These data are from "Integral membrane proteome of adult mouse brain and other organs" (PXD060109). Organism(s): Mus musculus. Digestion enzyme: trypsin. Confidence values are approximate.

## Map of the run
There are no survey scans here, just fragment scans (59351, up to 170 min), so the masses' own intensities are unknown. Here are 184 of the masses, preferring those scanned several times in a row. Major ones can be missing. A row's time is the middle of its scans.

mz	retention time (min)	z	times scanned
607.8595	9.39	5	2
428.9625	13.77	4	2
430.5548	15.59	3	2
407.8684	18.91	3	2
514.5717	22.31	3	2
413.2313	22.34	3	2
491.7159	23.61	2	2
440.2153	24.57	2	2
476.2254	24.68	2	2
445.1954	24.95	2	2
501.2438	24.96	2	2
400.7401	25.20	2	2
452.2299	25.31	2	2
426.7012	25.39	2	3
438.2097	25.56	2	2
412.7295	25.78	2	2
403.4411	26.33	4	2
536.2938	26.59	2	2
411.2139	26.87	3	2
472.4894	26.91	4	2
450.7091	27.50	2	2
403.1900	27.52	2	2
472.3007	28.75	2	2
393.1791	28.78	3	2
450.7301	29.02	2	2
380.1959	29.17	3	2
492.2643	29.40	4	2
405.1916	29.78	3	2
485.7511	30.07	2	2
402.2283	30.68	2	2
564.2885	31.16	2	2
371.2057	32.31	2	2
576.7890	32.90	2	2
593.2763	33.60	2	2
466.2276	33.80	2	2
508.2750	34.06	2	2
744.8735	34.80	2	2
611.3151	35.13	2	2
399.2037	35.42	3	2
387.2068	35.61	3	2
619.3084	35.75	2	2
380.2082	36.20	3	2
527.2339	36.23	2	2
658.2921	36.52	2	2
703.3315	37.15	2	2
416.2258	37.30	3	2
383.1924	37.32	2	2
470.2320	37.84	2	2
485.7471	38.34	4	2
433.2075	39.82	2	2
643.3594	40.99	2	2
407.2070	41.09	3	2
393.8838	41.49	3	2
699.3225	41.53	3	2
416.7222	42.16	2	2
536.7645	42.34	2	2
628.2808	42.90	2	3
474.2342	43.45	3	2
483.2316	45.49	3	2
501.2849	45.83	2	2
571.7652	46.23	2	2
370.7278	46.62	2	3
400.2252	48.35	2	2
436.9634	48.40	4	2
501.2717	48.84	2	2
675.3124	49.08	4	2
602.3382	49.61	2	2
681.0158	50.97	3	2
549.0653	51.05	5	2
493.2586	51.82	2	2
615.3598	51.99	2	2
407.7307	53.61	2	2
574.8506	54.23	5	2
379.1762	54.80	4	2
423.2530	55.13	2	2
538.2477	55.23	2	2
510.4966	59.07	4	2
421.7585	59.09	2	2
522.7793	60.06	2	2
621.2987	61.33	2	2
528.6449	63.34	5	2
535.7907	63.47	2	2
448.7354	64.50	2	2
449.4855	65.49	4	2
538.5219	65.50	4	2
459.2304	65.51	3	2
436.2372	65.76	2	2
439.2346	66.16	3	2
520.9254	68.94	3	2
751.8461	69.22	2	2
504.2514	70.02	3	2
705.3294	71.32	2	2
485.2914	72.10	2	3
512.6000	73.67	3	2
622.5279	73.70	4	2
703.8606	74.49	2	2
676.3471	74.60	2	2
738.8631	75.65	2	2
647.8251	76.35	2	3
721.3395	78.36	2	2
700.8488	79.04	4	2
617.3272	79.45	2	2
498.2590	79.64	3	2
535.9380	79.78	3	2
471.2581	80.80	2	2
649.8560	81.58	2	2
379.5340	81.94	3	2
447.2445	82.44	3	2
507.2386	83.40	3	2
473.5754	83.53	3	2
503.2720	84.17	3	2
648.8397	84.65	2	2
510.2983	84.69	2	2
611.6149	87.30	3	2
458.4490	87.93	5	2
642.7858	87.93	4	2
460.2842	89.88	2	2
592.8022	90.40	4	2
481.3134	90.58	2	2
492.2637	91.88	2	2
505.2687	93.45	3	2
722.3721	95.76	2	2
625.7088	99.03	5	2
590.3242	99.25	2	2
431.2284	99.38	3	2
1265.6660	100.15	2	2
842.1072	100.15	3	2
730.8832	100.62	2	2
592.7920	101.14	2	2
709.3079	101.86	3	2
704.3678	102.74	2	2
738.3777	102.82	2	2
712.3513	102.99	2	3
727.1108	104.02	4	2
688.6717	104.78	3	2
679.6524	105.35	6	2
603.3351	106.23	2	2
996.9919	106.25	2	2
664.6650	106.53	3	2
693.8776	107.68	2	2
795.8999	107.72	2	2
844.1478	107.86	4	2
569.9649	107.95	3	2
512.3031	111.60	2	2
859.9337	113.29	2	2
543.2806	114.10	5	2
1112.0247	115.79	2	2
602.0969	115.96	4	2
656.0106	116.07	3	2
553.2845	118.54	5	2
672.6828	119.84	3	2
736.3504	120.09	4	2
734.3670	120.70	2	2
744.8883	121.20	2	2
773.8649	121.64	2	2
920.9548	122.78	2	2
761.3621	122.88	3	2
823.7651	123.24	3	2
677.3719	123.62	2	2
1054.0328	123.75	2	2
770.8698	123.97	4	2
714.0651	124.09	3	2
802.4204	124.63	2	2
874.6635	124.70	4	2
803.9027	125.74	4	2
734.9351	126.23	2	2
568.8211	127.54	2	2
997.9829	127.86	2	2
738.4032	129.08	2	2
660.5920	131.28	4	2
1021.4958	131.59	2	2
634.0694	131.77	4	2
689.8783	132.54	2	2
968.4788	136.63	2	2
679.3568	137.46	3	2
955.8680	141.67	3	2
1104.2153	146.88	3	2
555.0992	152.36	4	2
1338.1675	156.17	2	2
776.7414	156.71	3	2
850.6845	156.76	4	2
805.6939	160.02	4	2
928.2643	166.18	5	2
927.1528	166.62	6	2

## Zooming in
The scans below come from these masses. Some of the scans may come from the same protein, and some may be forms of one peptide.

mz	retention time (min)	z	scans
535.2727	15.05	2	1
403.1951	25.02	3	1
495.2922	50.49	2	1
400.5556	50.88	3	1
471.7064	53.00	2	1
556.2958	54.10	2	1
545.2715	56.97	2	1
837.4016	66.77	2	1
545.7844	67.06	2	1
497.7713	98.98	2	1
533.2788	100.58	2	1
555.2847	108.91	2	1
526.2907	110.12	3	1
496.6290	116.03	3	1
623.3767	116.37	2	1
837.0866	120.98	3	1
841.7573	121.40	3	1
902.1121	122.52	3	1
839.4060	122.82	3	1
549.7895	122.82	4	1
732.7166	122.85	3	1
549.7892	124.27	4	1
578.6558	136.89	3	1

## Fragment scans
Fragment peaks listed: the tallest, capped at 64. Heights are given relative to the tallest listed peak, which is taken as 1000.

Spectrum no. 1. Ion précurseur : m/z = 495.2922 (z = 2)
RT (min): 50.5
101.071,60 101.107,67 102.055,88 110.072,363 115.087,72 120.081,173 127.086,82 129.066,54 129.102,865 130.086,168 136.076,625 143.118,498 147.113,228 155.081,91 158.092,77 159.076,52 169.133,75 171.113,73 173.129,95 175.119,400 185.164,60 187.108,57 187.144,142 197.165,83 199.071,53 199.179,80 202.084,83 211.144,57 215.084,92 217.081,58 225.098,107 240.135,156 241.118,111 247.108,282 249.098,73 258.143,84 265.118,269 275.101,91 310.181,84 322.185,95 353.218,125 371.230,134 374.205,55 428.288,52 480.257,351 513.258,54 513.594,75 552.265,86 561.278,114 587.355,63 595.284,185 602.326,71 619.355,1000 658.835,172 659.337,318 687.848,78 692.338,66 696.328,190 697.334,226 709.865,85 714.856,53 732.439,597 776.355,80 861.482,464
Possible identities:
  KELPLYAR (confidence 98%)
Source protein: Long-chain fatty acid transport protein 4 (Slc27a4, Q91VE0)
Marked peaks: 101.107 = a1 | 102.055 = imm. E | 136.076 = imm. Y | 158.092 = y1-NH3 | 175.119 = y1 | 240.135 = b2-H2O | 241.118 = b2-NH3 | 258.143 = b2 | 310.181 = y5²⁺ | 353.218 = b3-H2O | 371.230 = b3 | 374.205 = internal PLY | 602.326 = y5-NH3 | 619.355 = y5 | 732.439 = y6 | 861.482 = y7

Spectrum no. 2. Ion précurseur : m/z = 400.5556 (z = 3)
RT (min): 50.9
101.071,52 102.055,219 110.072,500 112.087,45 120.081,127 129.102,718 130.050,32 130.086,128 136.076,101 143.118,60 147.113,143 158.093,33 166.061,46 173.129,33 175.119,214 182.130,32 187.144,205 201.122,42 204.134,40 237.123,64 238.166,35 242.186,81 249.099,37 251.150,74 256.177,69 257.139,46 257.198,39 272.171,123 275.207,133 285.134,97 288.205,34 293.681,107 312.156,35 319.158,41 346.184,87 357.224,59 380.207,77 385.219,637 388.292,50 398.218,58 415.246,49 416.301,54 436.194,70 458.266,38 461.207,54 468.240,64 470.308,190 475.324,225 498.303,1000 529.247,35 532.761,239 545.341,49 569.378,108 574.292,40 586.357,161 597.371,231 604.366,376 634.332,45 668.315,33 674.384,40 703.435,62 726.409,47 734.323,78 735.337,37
Possible identities:
  HFLQEELRK (confidence 99%)
Source protein: GRAM domain-containing protein 4 (Gramd4, Q8CB44)
Marked peaks: 101.071 = imm. Q | 102.055 = imm. E | 110.072 = imm. H | 112.087 = imm. R-NH3 | 120.081 = imm. F | 129.102 = y1-H2O | 130.086 = y1-NH3 | 147.113 = y1 | 257.139 = a2 | 285.134 = b2 | 319.158 = b5-H2O²⁺ | 380.207 = b3-H2O | 398.218 = b3 | 416.301 = y3 | 458.266 = y7²⁺ | 545.341 = y4 | 674.384 = y5
Probably co-isolated: RVELVESLKK (3+, m/z 400.92): 256.177 = b2 | 275.207 = y2 | 385.219 = b3 | 388.292 = y3 | 475.324 = y4 | 498.303 = b4 | 597.371 = b5 | 604.366 = y5 | 703.435 = y6 | 726.409 = b6

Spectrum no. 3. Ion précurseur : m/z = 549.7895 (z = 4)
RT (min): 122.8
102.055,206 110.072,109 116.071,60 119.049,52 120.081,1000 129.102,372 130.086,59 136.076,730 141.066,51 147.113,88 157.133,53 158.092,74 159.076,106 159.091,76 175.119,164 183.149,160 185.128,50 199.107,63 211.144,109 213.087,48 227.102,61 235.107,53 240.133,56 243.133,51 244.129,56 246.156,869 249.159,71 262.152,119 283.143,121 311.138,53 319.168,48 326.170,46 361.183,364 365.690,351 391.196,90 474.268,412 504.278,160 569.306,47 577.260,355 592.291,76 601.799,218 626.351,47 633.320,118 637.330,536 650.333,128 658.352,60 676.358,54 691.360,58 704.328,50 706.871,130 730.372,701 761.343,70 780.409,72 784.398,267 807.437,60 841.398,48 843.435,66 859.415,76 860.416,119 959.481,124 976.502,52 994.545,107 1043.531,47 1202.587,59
Possible identities:
  KEGFDPSVVKDPLFYLDAR (confidence 99%)
Source protein: Long-chain fatty acid transport protein 4 (Slc27a4, Q91VE0)
Marked peaks: 102.055 = imm. E | 120.081 = imm. F | 136.076 = imm. Y | 158.092 = y1-NH3 | 175.119 = y1 | 183.149 = internal PL-CO | 211.144 = internal PL | 213.087 = internal DP | 240.133 = b2-H2O | 244.129 = internal KD | 246.156 = y2 | 283.143 = internal FY-CO | 311.138 = internal FY | 319.168 = y5²⁺ | 326.170 = internal DPL | 361.183 = y3 | 474.268 = y4 | 577.260 = b5 | 601.799 = b11²⁺ | 626.351 = internal PSVVKD | 637.330 = y5 | 650.333 = b12²⁺ | 706.871 = b13²⁺ | 761.343 = b7 | 780.409 = b14²⁺ | 784.398 = y6 | 860.416 = b8 | 959.481 = b9 | 994.545 = y8

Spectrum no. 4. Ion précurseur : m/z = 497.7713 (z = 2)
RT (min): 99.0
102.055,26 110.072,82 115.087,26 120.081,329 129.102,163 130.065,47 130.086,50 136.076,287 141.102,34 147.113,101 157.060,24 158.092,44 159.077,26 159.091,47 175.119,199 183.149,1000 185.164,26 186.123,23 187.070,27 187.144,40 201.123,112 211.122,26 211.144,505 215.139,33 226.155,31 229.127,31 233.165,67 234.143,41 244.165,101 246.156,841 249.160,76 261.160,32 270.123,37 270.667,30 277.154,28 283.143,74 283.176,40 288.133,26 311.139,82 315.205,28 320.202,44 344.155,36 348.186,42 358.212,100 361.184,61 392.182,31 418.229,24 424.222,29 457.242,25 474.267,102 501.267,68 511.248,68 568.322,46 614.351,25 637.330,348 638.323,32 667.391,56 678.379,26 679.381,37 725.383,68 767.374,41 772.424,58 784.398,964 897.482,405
Against scan 3, this peptide measures about 1201.60 Da lighter. The peaks in common include that scan's y1, y2, y3, y4, y5 and y6.
Possible identities:
  PLFYLDAR (confidence 99%)
Source protein: Long-chain fatty acid transport protein 4 (Slc27a4, Q91VE0)
Marked peaks: 120.081 = imm. F | 136.076 = imm. Y | 158.092 = y1-NH3 | 159.077 = internal DA-CO | 175.119 = y1 | 183.149 = a2 | 187.070 = internal DA | 211.144 = b2 | 229.127 = y2-NH3 | 233.165 = internal LF-CO | 246.156 = y2 | 249.160 = internal YL-CO | 261.160 = internal LF | 277.154 = internal YL | 283.143 = internal FY-CO | 311.139 = internal FY | 344.155 = y3-NH3 | 358.212 = b3 | 361.184 = y3 | 392.182 = internal YLD | 424.222 = internal LFY | 457.242 = y4-NH3 | 474.267 = y4 | 637.330 = y5 | 767.374 = y6-NH3 | 784.398 = y6 | 897.482 = y7

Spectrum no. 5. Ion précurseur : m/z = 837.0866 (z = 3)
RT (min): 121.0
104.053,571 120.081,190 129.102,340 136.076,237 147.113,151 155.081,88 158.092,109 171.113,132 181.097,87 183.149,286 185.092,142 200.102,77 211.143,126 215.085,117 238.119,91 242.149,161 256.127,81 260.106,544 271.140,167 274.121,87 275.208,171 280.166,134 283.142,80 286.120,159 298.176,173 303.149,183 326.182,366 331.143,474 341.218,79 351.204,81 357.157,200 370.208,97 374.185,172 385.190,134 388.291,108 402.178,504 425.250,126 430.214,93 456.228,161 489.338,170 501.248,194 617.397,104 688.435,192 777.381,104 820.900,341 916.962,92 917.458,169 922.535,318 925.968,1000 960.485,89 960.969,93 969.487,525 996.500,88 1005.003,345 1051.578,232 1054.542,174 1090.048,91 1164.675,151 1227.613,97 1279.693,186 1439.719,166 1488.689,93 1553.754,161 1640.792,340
Possible identities:
  AGMAAVASPISNC[Carbamidomethyl]DLESFAQTLKK (confidence 99%)
Source protein: Long-chain fatty acid transport protein 4 (Slc27a4, Q91VE0)
Marked peaks: 104.053 = imm. M | 120.081 = imm. F | 129.102 = y1-H2O | 147.113 = y1 | 171.113 = internal AV | 183.149 = internal PI-CO | 185.092 = internal SP | 200.102 = internal AQ | 211.143 = internal PI | 238.119 = internal ASP-H2O | 242.149 = internal AAV | 256.127 = internal ASP | 260.106 = b3 | 274.121 = internal MAA | 275.208 = y2 | 280.166 = internal SPI-H2O | 298.176 = internal SPI | 303.149 = a4 | 331.143 = b4 | 374.185 = a5 | 388.291 = y3 | 402.178 = b5 | 489.338 = y4 | 501.248 = b6 | 617.397 = y5 | 688.435 = y6 | 777.381 = y13²⁺ | 820.900 = y14²⁺ | 916.962 = y16-H2O²⁺ | 917.458 = y16-NH3²⁺ | 922.535 = y8 | 925.968 = y16²⁺ | 960.485 = y17-H2O²⁺ | 960.969 = y17-NH3²⁺ | 969.487 = y17²⁺ | 1005.003 = y18²⁺ | 1051.578 = y9 | 1054.542 = y19²⁺ | 1090.048 = y20²⁺ | 1279.693 = y11 | 1439.719 = y12 | 1553.754 = y13 | 1640.792 = y14

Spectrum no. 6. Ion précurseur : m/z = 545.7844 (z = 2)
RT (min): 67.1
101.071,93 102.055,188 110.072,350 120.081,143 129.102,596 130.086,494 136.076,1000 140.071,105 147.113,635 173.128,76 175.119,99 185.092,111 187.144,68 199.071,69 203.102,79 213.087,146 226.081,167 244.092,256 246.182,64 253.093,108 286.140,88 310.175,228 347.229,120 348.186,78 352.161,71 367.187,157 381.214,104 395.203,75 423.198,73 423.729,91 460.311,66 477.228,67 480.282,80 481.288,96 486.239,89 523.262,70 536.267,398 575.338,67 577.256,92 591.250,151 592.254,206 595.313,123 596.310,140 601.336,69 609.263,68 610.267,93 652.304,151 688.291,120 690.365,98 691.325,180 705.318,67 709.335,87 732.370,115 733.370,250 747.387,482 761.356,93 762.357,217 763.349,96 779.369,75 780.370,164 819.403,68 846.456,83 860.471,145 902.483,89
Possible identities:
  ETLGDDITVK (confidence 99%)
Source protein: Signal peptide peptidase-like 2A (Sppl2a, Q9JJF9)
Marked peaks: 102.055 = a1 | 129.102 = y1-H2O | 130.086 = y1-NH3 | 147.113 = y1 | 203.102 = a2 | 213.087 = b2-H2O | 246.182 = y2 | 286.140 = internal LGD | 347.229 = y3 | 460.311 = y4 | 575.338 = y5 | 690.365 = y6 | 747.387 = y7 | 860.471 = y8
Probably co-isolated: HGSLQEYLQNDGGSK (3+, m/z 544.93): 348.186 = y4 | 395.203 = b4 | 523.262 = b5 | 577.256 = y6 | 652.304 = b6 | 705.318 = y7

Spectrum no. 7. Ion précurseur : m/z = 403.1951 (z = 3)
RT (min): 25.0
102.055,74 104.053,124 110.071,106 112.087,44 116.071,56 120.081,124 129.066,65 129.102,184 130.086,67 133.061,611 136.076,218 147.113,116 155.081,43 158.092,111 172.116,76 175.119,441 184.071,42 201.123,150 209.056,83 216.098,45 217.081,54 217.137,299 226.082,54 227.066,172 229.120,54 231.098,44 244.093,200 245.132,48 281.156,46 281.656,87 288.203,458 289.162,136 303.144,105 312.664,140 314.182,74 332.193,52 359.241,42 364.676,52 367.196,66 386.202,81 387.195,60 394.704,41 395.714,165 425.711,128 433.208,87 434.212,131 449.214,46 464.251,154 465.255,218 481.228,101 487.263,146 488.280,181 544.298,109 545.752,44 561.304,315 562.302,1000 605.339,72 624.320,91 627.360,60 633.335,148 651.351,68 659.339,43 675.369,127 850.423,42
Possible identities:
  VEEPEHGASPR (confidence 99%)
Source protein: Uncharacterized protein FAM241A (Fam241a, Q9CZL2)
Marked peaks: 102.055 = imm. E | 110.071 = imm. H | 112.087 = imm. R-NH3 | 158.092 = y1-NH3 | 175.119 = y1 | 201.123 = a2 | 229.120 = b2 | 312.664 = y6²⁺ | 425.711 = y8²⁺ | 481.228 = y9-H2O²⁺ | 487.263 = y5 | 545.752 = y10-H2O²⁺ | 624.320 = y6 | 850.423 = y8

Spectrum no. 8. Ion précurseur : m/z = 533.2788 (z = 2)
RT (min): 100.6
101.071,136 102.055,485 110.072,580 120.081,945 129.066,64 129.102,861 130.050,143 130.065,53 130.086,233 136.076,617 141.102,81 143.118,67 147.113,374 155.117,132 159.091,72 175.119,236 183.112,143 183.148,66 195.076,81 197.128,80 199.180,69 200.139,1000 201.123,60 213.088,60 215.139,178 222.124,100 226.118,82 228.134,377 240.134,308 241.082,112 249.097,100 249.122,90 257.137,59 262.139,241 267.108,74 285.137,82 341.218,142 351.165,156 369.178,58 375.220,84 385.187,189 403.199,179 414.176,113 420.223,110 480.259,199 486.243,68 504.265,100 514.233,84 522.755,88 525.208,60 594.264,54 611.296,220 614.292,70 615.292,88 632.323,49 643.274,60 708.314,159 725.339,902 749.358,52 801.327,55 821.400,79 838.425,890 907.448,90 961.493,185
Possible identities:
  NLLNMGFTR (confidence 99%)
Source protein: Uncharacterized protein FAM241A (Fam241a, Q9CZL2)
Marked peaks: 120.081 = imm. F | 175.119 = y1 | 200.139 = a2 | 228.134 = b2 | 341.218 = b3 | 480.259 = y4 | 611.296 = y5 | 708.314 = y6-NH3 | 725.339 = y6 | 821.400 = y7-NH3 | 838.425 = y7

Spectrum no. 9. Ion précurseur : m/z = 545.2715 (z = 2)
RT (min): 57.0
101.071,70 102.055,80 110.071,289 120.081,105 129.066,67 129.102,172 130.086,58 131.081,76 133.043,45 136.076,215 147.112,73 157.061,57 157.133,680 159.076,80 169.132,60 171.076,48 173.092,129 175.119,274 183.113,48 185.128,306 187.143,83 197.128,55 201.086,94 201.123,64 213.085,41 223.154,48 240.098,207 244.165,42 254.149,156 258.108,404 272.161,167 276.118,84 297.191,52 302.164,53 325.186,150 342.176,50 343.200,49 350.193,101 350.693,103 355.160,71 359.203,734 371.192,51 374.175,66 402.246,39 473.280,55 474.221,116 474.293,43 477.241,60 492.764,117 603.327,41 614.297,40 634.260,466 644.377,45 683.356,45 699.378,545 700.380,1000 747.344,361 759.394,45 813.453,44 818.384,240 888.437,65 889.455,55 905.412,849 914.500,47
Possible identities:
  ALSALC[Carbamidomethyl]DPSR (confidence 99%)
Source protein: Lysosomal dipeptide transporter MFSD1 (Mfsd1, Q9DC37)
Marked peaks: 131.081 = internal SA-CO | 133.043 = imm. C(cam) | 157.133 = a2 | 159.076 = internal SA | 175.119 = y1 | 183.113 = internal LS-H2O | 185.128 = b2 | 201.123 = internal LS | 213.085 = internal DP | 244.165 = a3 | 254.149 = b3-H2O | 272.161 = b3 | 325.186 = b4-H2O | 342.176 = y3-NH3 | 343.200 = b4 | 359.203 = y3 | 374.175 = y6²⁺ | 634.260 = y5 | 747.344 = y6 | 818.384 = y7 | 905.412 = y8

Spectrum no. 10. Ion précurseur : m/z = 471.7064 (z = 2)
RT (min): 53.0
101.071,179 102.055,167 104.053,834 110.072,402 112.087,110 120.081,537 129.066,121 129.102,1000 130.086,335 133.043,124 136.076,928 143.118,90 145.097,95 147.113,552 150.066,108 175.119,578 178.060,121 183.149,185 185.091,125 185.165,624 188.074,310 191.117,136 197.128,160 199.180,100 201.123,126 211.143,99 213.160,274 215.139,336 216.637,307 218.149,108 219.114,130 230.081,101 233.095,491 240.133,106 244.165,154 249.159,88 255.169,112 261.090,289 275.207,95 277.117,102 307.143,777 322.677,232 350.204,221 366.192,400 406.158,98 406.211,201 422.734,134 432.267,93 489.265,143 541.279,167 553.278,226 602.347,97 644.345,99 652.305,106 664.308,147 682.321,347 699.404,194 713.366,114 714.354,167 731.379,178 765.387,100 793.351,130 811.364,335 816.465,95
Possible identities:
  MEEFVC[Carbamidomethyl]K (confidence 99%)
Source protein: Adiponectin receptor protein 2 (Adipor2, Q8BQS5)
Marked peaks: 102.055 = imm. E | 104.053 = imm. M | 120.081 = imm. F | 129.102 = y1-H2O | 130.086 = y1-NH3 | 133.043 = imm. C(cam) | 147.113 = y1 | 233.095 = a2 | 261.090 = b2 | 307.143 = y2 | 406.158 = internal EEF | 406.211 = y3 | 553.278 = y4 | 664.308 = y5-H2O | 682.321 = y5 | 793.351 = y6-H2O | 811.364 = y6

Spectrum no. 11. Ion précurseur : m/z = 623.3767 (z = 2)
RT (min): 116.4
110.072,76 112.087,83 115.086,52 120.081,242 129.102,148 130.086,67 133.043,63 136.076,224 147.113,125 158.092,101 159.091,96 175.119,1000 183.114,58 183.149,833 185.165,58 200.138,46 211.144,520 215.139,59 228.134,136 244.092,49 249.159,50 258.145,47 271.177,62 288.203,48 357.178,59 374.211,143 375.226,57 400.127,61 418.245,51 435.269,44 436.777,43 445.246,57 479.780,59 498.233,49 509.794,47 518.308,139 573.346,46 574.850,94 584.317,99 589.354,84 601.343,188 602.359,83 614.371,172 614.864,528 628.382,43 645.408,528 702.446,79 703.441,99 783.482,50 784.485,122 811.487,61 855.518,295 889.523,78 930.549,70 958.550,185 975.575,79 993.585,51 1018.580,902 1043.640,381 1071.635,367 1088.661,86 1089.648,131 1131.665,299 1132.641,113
Possible identities:
  PLYARPIFLR (confidence 99%)
Source protein: Long-chain fatty acid transport protein 4 (Slc27a4, Q91VE0)
Marked peaks: 112.087 = imm. R-NH3 | 120.081 = imm. F | 136.076 = imm. Y | 158.092 = y1-NH3 | 175.119 = y1 | 183.149 = a2 | 211.144 = b2 | 271.177 = y2-NH3 | 288.203 = y2 | 374.211 = b3 | 418.245 = y3-NH3 | 435.269 = y3 | 436.777 = y7²⁺ | 445.246 = b4 | 479.780 = b8²⁺ | 509.794 = y8-NH3²⁺ | 518.308 = y8²⁺ | 573.346 = a5 | 574.850 = y9²⁺ | 584.317 = b5-NH3 | 601.343 = b5 | 614.371 = precursor-H2O²⁺ | 614.864 = precursor-NH3²⁺ | 628.382 = y5-NH3 | 645.408 = y5 | 783.482 = a7 | 784.485 = y6-NH3 | 811.487 = b7 | 855.518 = y7-NH3 | 958.550 = b8 | 1018.580 = y8-NH3 | 1043.640 = a9 | 1071.635 = b9 | 1131.665 = y9-NH3

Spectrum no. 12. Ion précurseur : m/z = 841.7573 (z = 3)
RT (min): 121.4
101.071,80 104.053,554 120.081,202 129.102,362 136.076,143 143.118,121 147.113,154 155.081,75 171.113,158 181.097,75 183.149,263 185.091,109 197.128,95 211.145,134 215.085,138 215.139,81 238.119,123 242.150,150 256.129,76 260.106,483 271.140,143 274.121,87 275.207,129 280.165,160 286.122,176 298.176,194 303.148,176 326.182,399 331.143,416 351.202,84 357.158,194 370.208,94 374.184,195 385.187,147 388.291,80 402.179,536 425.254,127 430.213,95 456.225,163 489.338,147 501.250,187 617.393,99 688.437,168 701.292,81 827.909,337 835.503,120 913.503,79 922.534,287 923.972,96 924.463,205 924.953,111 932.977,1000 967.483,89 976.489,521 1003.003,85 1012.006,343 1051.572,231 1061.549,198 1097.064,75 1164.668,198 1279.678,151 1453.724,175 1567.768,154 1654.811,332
Against scan 5, the neutral mass is about 14.01 Da heavier. Shared peaks include scan 5's y2, y3, y4, y5, y6, y8, y9 and y11. Shifted by that mass, divided by the ion's charge: that scan's y12 to 1453.724, y13 to 1567.768, y14 to 1654.811, y14²⁺ to 827.909, y16²⁺ to 932.977.
Possible identities:
  AGMAAVASPISNC[Propionamide]DLESFAQTLKK (confidence 90%)
Source protein: Long-chain fatty acid transport protein 4 (Slc27a4, Q91VE0)
Marked peaks: 101.071 = a2 | 104.053 = imm. M | 120.081 = imm. F | 129.102 = y1-H2O | 143.118 = internal AV-CO | 147.113 = y1 | 171.113 = internal AV | 183.149 = internal PI-CO | 185.091 = internal SP | 197.128 = internal TL-H2O | 211.145 = internal PI | 215.139 = internal TL | 238.119 = internal ASP-H2O | 242.150 = internal AAV | 256.129 = internal ASP | 260.106 = b3 | 274.121 = internal MAA | 275.207 = y2 | 280.165 = internal SPI-H2O | 298.176 = internal SPI | 303.148 = a4 | 331.143 = b4 | 374.184 = a5 | 388.291 = y3 | 402.179 = b5 | 489.338 = y4 | 501.250 = b6 | 617.393 = y5 | 688.437 = y6 | 701.292 = internal PISNC[Propionamide]D | 827.909 = y14²⁺ | 835.503 = y7 | 922.534 = y8 | 923.972 = y16-H2O²⁺ | 924.463 = y16-NH3²⁺ | 932.977 = y16²⁺ | 967.483 = y17-H2O²⁺ | 976.489 = y17²⁺ | 1003.003 = y18-H2O²⁺ | 1012.006 = y18²⁺ | 1051.572 = y9 | 1061.549 = y19²⁺ | 1097.064 = y20²⁺ | 1164.668 = y10 | 1279.678 = y11 | 1453.724 = y12 | 1567.768 = y13 | 1654.811 = y14

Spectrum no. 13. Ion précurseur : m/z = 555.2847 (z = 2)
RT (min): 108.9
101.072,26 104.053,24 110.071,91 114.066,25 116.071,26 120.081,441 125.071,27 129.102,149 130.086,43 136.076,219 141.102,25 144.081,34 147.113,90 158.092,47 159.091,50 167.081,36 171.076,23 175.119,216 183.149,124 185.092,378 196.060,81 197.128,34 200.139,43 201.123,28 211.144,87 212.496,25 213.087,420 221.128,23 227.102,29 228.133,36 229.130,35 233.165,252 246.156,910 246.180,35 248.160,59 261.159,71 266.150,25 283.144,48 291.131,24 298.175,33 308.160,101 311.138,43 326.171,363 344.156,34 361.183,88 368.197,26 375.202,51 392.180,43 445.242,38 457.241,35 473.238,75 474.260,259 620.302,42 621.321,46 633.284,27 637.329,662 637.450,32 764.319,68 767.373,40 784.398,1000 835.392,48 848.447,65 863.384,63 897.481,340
Relative to scan 4, this peptide measures about 115.03 Da heavier. The peaks in common include that scan's y1, y2, y3, y5, y6 and y7. Moved by the same mass: scan 4's b2 to 326.171 (b3 here), b3 to 473.238 (b4 here).
Possible identities:
  DPLFYLDAR (confidence 99%)
Source protein: Long-chain fatty acid transport protein 4 (Slc27a4, Q91VE0)
Marked peaks: 120.081 = imm. F | 136.076 = imm. Y | 158.092 = y1-NH3 | 175.119 = y1 | 183.149 = internal PL-CO | 185.092 = a2 | 211.144 = internal PL | 213.087 = b2 | 229.130 = y2-NH3 | 233.165 = internal LF-CO | 246.156 = y2 | 261.159 = internal LF | 283.144 = internal FY-CO | 298.175 = a3 | 308.160 = b3-H2O | 311.138 = internal FY | 326.171 = b3 | 344.156 = y3-NH3 | 361.183 = y3 | 392.180 = internal YLD | 445.242 = a4 | 457.241 = y4-NH3 | 473.238 = b4 | 620.302 = y5-NH3 | 637.329 = y5 | 767.373 = y6-NH3 | 784.398 = y6 | 897.481 = y7

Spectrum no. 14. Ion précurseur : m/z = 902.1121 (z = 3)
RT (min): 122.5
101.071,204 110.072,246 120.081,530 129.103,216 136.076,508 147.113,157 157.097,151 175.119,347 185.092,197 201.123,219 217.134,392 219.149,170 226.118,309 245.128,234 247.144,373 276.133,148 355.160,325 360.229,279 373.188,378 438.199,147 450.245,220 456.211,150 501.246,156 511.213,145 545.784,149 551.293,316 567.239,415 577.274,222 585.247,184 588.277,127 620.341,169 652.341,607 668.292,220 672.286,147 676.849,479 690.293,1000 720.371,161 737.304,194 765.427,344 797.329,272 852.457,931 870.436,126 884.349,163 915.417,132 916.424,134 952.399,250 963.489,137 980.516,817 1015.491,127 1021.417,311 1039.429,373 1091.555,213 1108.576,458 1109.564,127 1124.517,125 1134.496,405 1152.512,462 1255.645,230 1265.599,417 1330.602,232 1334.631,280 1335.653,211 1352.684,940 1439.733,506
Possible identities:
  YYLHC[Carbamidomethyl]SQSLISPFQQSLTTFQR (confidence 99%)
Source protein: Protein tweety homolog 2 (Ttyh2, Q3TH73)
Marked peaks: 101.071 = imm. Q | 110.072 = imm. H | 120.081 = imm. F | 136.076 = imm. Y | 157.097 = internal SP-CO | 175.119 = y1 | 185.092 = internal SP | 201.123 = internal SL | 217.134 = internal PF-CO | 245.128 = internal PF | 276.133 = internal FQ | 373.188 = internal PFQ | 450.245 = y3 | 501.246 = internal PFQQ | 511.213 = b8-H2O²⁺ | 545.784 = y9-H2O²⁺ | 551.293 = y4 | 577.274 = b4 | 588.277 = internal PFQQS | 652.341 = y5 | 676.849 = y11²⁺ | 720.371 = y12²⁺ | 737.304 = b5 | 765.427 = y6 | 852.457 = y7 | 952.399 = b7 | 963.489 = y8-NH3 | 980.516 = y8 | 1021.417 = b8-H2O | 1039.429 = b8 | 1091.555 = y9-NH3 | 1108.576 = y9 | 1124.517 = a9 | 1134.496 = b9-H2O | 1152.512 = b9 | 1255.645 = y10 | 1265.599 = b10 | 1334.631 = b11-H2O | 1335.653 = y11-NH3 | 1352.684 = y11 | 1439.733 = y12

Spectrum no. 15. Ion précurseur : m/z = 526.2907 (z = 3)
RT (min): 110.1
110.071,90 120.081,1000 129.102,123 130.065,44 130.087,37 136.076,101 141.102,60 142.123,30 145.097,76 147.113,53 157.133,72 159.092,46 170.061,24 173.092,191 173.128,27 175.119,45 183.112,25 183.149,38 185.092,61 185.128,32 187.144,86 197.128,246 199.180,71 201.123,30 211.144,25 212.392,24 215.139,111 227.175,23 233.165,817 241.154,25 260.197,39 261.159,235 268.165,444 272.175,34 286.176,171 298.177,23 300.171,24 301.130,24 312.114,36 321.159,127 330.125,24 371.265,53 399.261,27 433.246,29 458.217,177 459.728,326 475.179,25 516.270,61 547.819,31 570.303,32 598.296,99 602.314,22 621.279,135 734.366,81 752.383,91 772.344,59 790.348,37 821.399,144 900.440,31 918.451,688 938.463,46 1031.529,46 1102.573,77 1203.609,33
Possible identities:
  FIITALPSIYHC[Propionamide]K (confidence 90%)
Source protein: Thioredoxin-related transmembrane protein 1 (Tmx1, Q8VBT0)
Marked peaks: 110.071 = imm. H | 120.081 = imm. F | 129.102 = y1-H2O | 130.087 = y1-NH3 | 136.076 = imm. Y | 145.097 = internal TA-CO | 147.113 = y1 | 157.133 = internal AL-CO | 173.092 = internal TA | 173.128 = internal SI-CO | 183.112 = internal SI-H2O | 183.149 = internal LP-CO | 185.092 = internal PS | 185.128 = internal AL | 187.144 = internal IT-CO | 197.128 = internal IT-H2O | 199.180 = internal II-CO | 201.123 = internal SI | 211.144 = internal LP | 215.139 = internal IT | 227.175 = internal II | 233.165 = a2 | 261.159 = b2 | 268.165 = internal ITA-H2O | 286.176 = internal ITA | 298.177 = internal LPS | 301.130 = internal YH | 312.114 = internal HC[Propionamide] | 321.159 = y2 | 399.261 = internal IITA | 458.217 = y3 | 459.728 = y7²⁺ | 475.179 = internal YHC[Propionamide] | 516.270 = y8²⁺ | 598.296 = internal PSIYH | 602.314 = y10²⁺ | 621.279 = y4 | 734.366 = y5 | 772.344 = internal PSIYHC[Propionamide] | 821.399 = y6 | 900.440 = y7-H2O | 918.451 = y7 | 1031.529 = y8 | 1102.573 = y9 | 1203.609 = y10

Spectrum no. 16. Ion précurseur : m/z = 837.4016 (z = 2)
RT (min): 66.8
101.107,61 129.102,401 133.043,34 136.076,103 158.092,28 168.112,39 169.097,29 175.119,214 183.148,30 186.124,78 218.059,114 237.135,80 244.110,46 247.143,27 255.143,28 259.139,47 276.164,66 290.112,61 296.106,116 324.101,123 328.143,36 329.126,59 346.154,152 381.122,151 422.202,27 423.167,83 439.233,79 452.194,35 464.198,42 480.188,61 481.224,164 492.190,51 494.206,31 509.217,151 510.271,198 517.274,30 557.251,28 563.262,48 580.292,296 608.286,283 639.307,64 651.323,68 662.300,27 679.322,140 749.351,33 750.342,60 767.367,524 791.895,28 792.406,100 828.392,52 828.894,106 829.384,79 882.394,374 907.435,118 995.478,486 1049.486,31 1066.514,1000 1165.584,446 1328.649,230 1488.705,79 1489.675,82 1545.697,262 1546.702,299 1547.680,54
Possible identities:
  KGC[Carbamidomethyl]YVALDQEAYTR (confidence 99%)
Source protein: Long-chain fatty acid transport protein 4 (Slc27a4, Q91VE0)
Marked peaks: 101.107 = a1 | 133.043 = imm. C(cam) | 136.076 = imm. Y | 158.092 = y1-NH3 | 168.112 = b2-H2O | 169.097 = b2-NH3 | 175.119 = y1 | 186.124 = b2 | 218.059 = internal GC[Carbamidomethyl] | 259.139 = y2-NH3 | 276.164 = y2 | 296.106 = internal C[Carbamidomethyl]Y-CO | 324.101 = internal C[Carbamidomethyl]Y | 328.143 = b3-H2O | 329.126 = b3-NH3 | 346.154 = b3 | 381.122 = internal GC[Carbamidomethyl]Y | 422.202 = y3-NH3 | 423.167 = internal C[Carbamidomethyl]YV | 439.233 = y3 | 480.188 = internal GC[Carbamidomethyl]YV | 481.224 = a4 | 492.190 = b4-NH3 | 494.206 = internal C[Carbamidomethyl]YVA | 509.217 = b4 | 510.271 = y4 | 580.292 = a5 | 608.286 = b5 | 639.307 = y5 | 651.323 = a6 | 662.300 = b6-NH3 | 679.322 = b6 | 749.351 = y6-H2O | 750.342 = b13²⁺ | 767.367 = y6 | 792.406 = b7 | 828.392 = precursor-H2O²⁺ | 828.894 = precursor-NH3²⁺ | 882.394 = y7 | 907.435 = b8 | 995.478 = y8 | 1049.486 = y9-NH3 | 1066.514 = y9 | 1165.584 = y10 | 1328.649 = y11 | 1545.697 = y13 | 1546.702 = y13 isotope

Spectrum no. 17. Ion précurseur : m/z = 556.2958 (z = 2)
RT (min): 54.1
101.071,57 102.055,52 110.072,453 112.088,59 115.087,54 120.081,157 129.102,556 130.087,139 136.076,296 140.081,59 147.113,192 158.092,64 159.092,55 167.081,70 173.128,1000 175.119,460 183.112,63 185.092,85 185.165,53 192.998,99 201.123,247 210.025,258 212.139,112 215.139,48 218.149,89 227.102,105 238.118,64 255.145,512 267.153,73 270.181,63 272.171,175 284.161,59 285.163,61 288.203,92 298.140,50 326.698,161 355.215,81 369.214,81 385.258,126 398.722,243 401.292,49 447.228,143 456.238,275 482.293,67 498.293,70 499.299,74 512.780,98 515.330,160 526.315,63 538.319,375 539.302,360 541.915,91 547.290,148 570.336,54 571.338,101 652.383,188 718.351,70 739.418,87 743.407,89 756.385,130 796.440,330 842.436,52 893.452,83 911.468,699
Possible identities:
  SLDGSHNLLR (confidence 99%)
Source protein: Leucine-rich repeat neuronal protein 4 (Lrrn4, P59383)
Marked peaks: 110.072 = imm. H | 112.088 = imm. R-NH3 | 158.092 = y1-NH3 | 173.128 = a2 | 175.119 = y1 | 183.112 = b2-H2O | 201.123 = b2 | 288.203 = y2 | 298.140 = b3-H2O | 326.698 = y5²⁺ | 398.722 = y7²⁺ | 447.228 = y8-H2O²⁺ | 456.238 = y8²⁺ | 512.780 = y9²⁺ | 515.330 = y4 | 547.290 = precursor-H2O²⁺ | 652.383 = y5 | 739.418 = y6 | 796.440 = y7 | 893.452 = y8-H2O | 911.468 = y8

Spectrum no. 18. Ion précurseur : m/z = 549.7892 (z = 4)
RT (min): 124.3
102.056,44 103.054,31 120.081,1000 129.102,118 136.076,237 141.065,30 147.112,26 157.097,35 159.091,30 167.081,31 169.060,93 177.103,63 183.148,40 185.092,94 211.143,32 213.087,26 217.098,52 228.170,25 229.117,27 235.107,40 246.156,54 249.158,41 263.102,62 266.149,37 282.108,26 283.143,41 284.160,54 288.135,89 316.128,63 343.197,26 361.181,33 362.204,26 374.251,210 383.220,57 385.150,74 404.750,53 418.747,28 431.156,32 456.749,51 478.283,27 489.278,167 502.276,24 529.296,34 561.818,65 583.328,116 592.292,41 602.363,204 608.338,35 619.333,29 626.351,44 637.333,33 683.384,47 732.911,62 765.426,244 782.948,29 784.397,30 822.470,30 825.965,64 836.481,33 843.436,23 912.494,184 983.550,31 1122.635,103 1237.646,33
Possible identities:
  EGFDPSVVKDPLFYLDARK (confidence 99%)
Source protein: Long-chain fatty acid transport protein 4 (Slc27a4, Q91VE0)
Marked peaks: 102.056 = a1 | 120.081 = imm. F | 129.102 = y1-H2O | 136.076 = imm. Y | 147.112 = y1 | 157.097 = internal PS-CO | 167.081 = internal PS-H2O | 169.060 = b2-H2O | 183.148 = internal PL-CO | 185.092 = internal PS | 211.143 = internal PL | 213.087 = internal DP | 228.170 = internal VK | 229.117 = internal LD | 235.107 = internal FD-CO | 263.102 = internal FD | 266.149 = internal PSV-H2O | 284.160 = internal PSV | 316.128 = b3-H2O | 343.197 = internal VKD | 374.251 = y3 | 383.220 = y6²⁺ | 431.156 = b4-H2O | 456.749 = y7²⁺ | 489.278 = y4 | 561.818 = y9²⁺ | 583.328 = y15³⁺ | 602.363 = y5 | 619.333 = y10²⁺ | 626.351 = internal PSVVKD | 683.384 = y11²⁺ | 732.911 = y12²⁺ | 765.426 = y6 | 825.965 = y14²⁺ | 912.494 = y7 | 1122.635 = y9 | 1237.646 = y10

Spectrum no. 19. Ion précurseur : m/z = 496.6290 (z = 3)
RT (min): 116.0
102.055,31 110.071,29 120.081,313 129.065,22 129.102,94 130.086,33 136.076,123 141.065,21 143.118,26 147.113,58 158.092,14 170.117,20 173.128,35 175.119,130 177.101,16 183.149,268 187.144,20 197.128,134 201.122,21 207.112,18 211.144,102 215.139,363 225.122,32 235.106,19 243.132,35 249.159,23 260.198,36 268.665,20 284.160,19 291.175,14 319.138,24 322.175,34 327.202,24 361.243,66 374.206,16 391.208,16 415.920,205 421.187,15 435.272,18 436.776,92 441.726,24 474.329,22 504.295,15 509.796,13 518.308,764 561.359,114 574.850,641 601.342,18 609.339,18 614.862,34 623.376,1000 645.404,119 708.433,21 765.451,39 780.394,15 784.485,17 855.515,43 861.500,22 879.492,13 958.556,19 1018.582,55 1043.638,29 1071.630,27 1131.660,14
Relative to scan 11, the neutral mass is about 242.13 Da heavier. Recurring here: scan 11's y1, y3, y5, y7²⁺, y8²⁺ and y9²⁺.
Possible identities:
  ELPLYARPIFLR (confidence 99%)
Source protein: Long-chain fatty acid transport protein 4 (Slc27a4, Q91VE0)
Marked peaks: 102.055 = a1 | 120.081 = imm. F | 136.076 = imm. Y | 158.092 = y1-NH3 | 175.119 = y1 | 183.149 = internal LP-CO | 207.112 = internal YA-CO | 211.144 = internal LP | 215.139 = a2 | 225.122 = b2-H2O | 235.106 = internal YA | 243.132 = b2 | 322.175 = b3-H2O | 374.206 = internal PLY | 391.208 = internal YAR | 415.920 = y10³⁺ | 435.272 = y3 | 436.776 = y7²⁺ | 504.295 = internal LYAR | 509.796 = y8-NH3²⁺ | 518.308 = y8²⁺ | 574.850 = y9²⁺ | 601.342 = internal PLYAR | 614.862 = y10-NH3²⁺ | 623.376 = y10²⁺ | 645.404 = y5 | 784.485 = y6-NH3 | 855.515 = y7-NH3 | 1018.582 = y8-NH3 | 1131.660 = y9-NH3

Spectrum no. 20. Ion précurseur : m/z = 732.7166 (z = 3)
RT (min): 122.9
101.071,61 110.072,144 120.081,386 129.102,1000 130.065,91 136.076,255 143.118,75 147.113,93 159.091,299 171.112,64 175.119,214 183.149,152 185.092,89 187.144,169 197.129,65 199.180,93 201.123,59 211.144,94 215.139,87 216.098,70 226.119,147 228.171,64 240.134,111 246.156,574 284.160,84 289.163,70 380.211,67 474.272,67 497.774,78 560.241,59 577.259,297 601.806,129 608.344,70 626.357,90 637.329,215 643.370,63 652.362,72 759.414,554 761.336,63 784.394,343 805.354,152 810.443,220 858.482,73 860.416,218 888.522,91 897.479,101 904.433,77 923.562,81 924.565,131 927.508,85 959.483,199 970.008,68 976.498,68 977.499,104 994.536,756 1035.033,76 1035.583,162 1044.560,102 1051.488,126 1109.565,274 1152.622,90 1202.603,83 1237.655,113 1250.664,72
Same neutral mass as scan 3, in a different charge state and at about the same time. Recurring here: scan 3's b9, b11²⁺, y1, y2, y4, y5, y6 and y8.
Possible identities:
  KEGFDPSVVKDPLFYLDAR (confidence 99%)
Source protein: Long-chain fatty acid transport protein 4 (Slc27a4, Q91VE0)
Marked peaks: 120.081 = imm. F | 136.076 = imm. Y | 175.119 = y1 | 183.149 = internal PL-CO | 185.092 = internal PS | 211.144 = internal PL | 228.171 = internal VK | 240.134 = b2-H2O | 246.156 = y2 | 284.160 = internal PSV | 474.272 = y4 | 497.774 = y8²⁺ | 560.241 = b5-NH3 | 577.259 = b5 | 601.806 = b11²⁺ | 637.329 = y5 | 784.394 = y6 | 810.443 = y14²⁺ | 860.416 = b8 | 897.479 = y7 | 959.483 = b9 | 970.008 = y17²⁺ | 977.499 = y8-NH3 | 994.536 = y8 | 1109.565 = y9 | 1202.603 = b11 | 1237.655 = y10

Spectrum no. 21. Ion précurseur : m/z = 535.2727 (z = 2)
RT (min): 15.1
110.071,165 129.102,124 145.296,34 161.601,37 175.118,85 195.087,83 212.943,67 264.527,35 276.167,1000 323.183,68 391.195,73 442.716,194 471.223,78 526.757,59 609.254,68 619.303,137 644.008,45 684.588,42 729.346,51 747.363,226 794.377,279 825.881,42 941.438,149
Possible identities:
  KGHQLDDTR (confidence 99%)
Source protein: Adiponectin receptor protein 2 (Adipor2, Q8BQS5)
Marked peaks: 110.071 = imm. H | 175.118 = y1 | 195.087 = internal GH | 276.167 = y2 | 323.183 = b3 | 391.195 = y3 | 442.716 = y7²⁺ | 471.223 = y8²⁺ | 526.757 = precursor-NH3²⁺ | 619.303 = y5 | 729.346 = y6-H2O | 747.363 = y6 | 794.377 = b7 | 941.438 = y8

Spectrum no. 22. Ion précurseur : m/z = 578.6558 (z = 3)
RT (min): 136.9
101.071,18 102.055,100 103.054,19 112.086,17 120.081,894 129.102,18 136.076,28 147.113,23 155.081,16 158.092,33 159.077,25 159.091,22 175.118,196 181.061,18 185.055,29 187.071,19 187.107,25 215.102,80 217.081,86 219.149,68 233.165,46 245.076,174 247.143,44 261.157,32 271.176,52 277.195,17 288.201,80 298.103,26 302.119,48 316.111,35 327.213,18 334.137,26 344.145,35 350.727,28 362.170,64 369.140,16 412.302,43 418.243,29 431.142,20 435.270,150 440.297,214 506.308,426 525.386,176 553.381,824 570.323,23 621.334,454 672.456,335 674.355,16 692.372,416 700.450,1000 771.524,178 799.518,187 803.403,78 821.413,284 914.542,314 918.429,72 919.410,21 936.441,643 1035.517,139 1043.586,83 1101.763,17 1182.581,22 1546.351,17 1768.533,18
Possible identities: no reliable match

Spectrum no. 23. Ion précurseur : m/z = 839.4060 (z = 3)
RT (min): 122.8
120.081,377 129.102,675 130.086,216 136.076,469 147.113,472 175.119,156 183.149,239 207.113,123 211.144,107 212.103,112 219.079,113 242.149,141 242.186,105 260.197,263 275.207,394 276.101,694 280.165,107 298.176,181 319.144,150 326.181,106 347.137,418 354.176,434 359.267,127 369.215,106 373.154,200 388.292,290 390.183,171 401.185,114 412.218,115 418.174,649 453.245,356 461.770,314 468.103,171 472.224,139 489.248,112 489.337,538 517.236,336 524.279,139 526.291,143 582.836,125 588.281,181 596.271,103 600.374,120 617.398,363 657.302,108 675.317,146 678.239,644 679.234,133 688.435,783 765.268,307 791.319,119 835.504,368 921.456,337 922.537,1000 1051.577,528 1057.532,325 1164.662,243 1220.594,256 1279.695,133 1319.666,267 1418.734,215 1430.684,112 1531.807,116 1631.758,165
Relative to scan 5, the neutral mass is about 6.96 Da heavier. The peaks in common include that scan's y2, y3, y4, y5, y6, y8, y9 and y11.
Possible identities:
  AGM[Oxidation]AAVASPISNC[Trioxidation]DLESFAQTLKK (confidence 90%)
Source protein: Long-chain fatty acid transport protein 4 (Slc27a4, Q91VE0)
Marked peaks: 120.081 = imm. F | 129.102 = y1-H2O | 130.086 = y1-NH3 | 147.113 = y1 | 183.149 = internal PI-CO | 211.144 = internal PI | 212.103 = b3-CH4SO | 219.079 = internal M[Oxidation]A | 242.149 = internal AAV | 242.186 = internal LK | 275.207 = y2 | 276.101 = b3 | 280.165 = internal SPI-H2O | 298.176 = internal SPI | 319.144 = a4 | 347.137 = b4 | 354.176 = b5-CH4SO | 369.215 = internal ASPI | 388.292 = y3 | 390.183 = a5 | 412.218 = internal PISN | 418.174 = b5 | 453.245 = b6-CH4SO | 461.770 = y8²⁺ | 468.103 = internal SNC[Trioxidation]D | 489.337 = y4 | 524.279 = b7-CH4SO | 526.291 = y9²⁺ | 582.836 = y10²⁺ | 588.281 = b7 | 600.374 = y5-NH3 | 617.398 = y5 | 657.302 = b8-H2O | 675.317 = b8 | 678.239 = internal PISNC[Trioxidation]D | 688.435 = y6 | 835.504 = y7 | 921.456 = y16²⁺ | 922.537 = y8 | 1051.577 = y9 | 1164.662 = y10 | 1279.695 = y11 | 1430.684 = y12 | 1631.758 = y14

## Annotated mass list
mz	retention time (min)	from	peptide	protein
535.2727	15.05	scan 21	KGHQLDDTR	Adipor2
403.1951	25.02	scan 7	VEEPEHGASPR	Fam241a
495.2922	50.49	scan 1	KELPLYAR	Slc27a4
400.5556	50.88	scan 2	HFLQEELRK	Gramd4
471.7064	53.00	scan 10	MEEFVC[Carbamidomethyl]K	Adipor2
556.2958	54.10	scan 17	SLDGSHNLLR	Lrrn4
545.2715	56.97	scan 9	ALSALC[Carbamidomethyl]DPSR	Mfsd1
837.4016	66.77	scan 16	KGC[Carbamidomethyl]YVALDQEAYTR	Slc27a4
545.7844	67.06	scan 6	ETLGDDITVK	Sppl2a
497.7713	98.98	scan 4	PLFYLDAR	Slc27a4
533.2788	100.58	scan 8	NLLNMGFTR	Fam241a
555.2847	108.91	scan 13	DPLFYLDAR	Slc27a4
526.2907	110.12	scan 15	FIITALPSIYHC[Propionamide]K	Tmx1
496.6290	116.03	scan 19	ELPLYARPIFLR	Slc27a4
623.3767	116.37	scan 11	PLYARPIFLR	Slc27a4
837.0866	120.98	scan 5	AGMAAVASPISNC[Carbamidomethyl]DLESFAQTLKK	Slc27a4
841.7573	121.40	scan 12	AGMAAVASPISNC[Propionamide]DLESFAQTLKK	Slc27a4
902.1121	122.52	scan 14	YYLHC[Carbamidomethyl]SQSLISPFQQSLTTFQR	Ttyh2
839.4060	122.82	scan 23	AGM[Oxidation]AAVASPISNC[Trioxidation]DLESFAQTLKK	Slc27a4
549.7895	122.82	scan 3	KEGFDPSVVKDPLFYLDAR	Slc27a4
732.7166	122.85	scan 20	KEGFDPSVVKDPLFYLDAR	Slc27a4
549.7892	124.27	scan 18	EGFDPSVVKDPLFYLDARK	Slc27a4
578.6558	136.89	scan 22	unlabelled	-

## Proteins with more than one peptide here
- Scans 1, 3, 4, 5, 11, 12, 13, 16, 18, 19, 20 and 23: 9 peptides of Long-chain fatty acid transport protein 4 (Slc27a4, Q91VE0). These scans cover residues 548-583 and 603-635 of its 643 residues.
- Scans 7 and 8: 2 peptides of Uncharacterized protein FAM241A (Fam241a, Q9CZL2). These scans cover residues 30-40 and 80-88 of its 131 residues.
- Scans 10 and 21: 2 peptides of Adiponectin receptor protein 2 (Adipor2, Q8BQS5). These scans cover residues 23-31 and 91-97 of its 386 residues.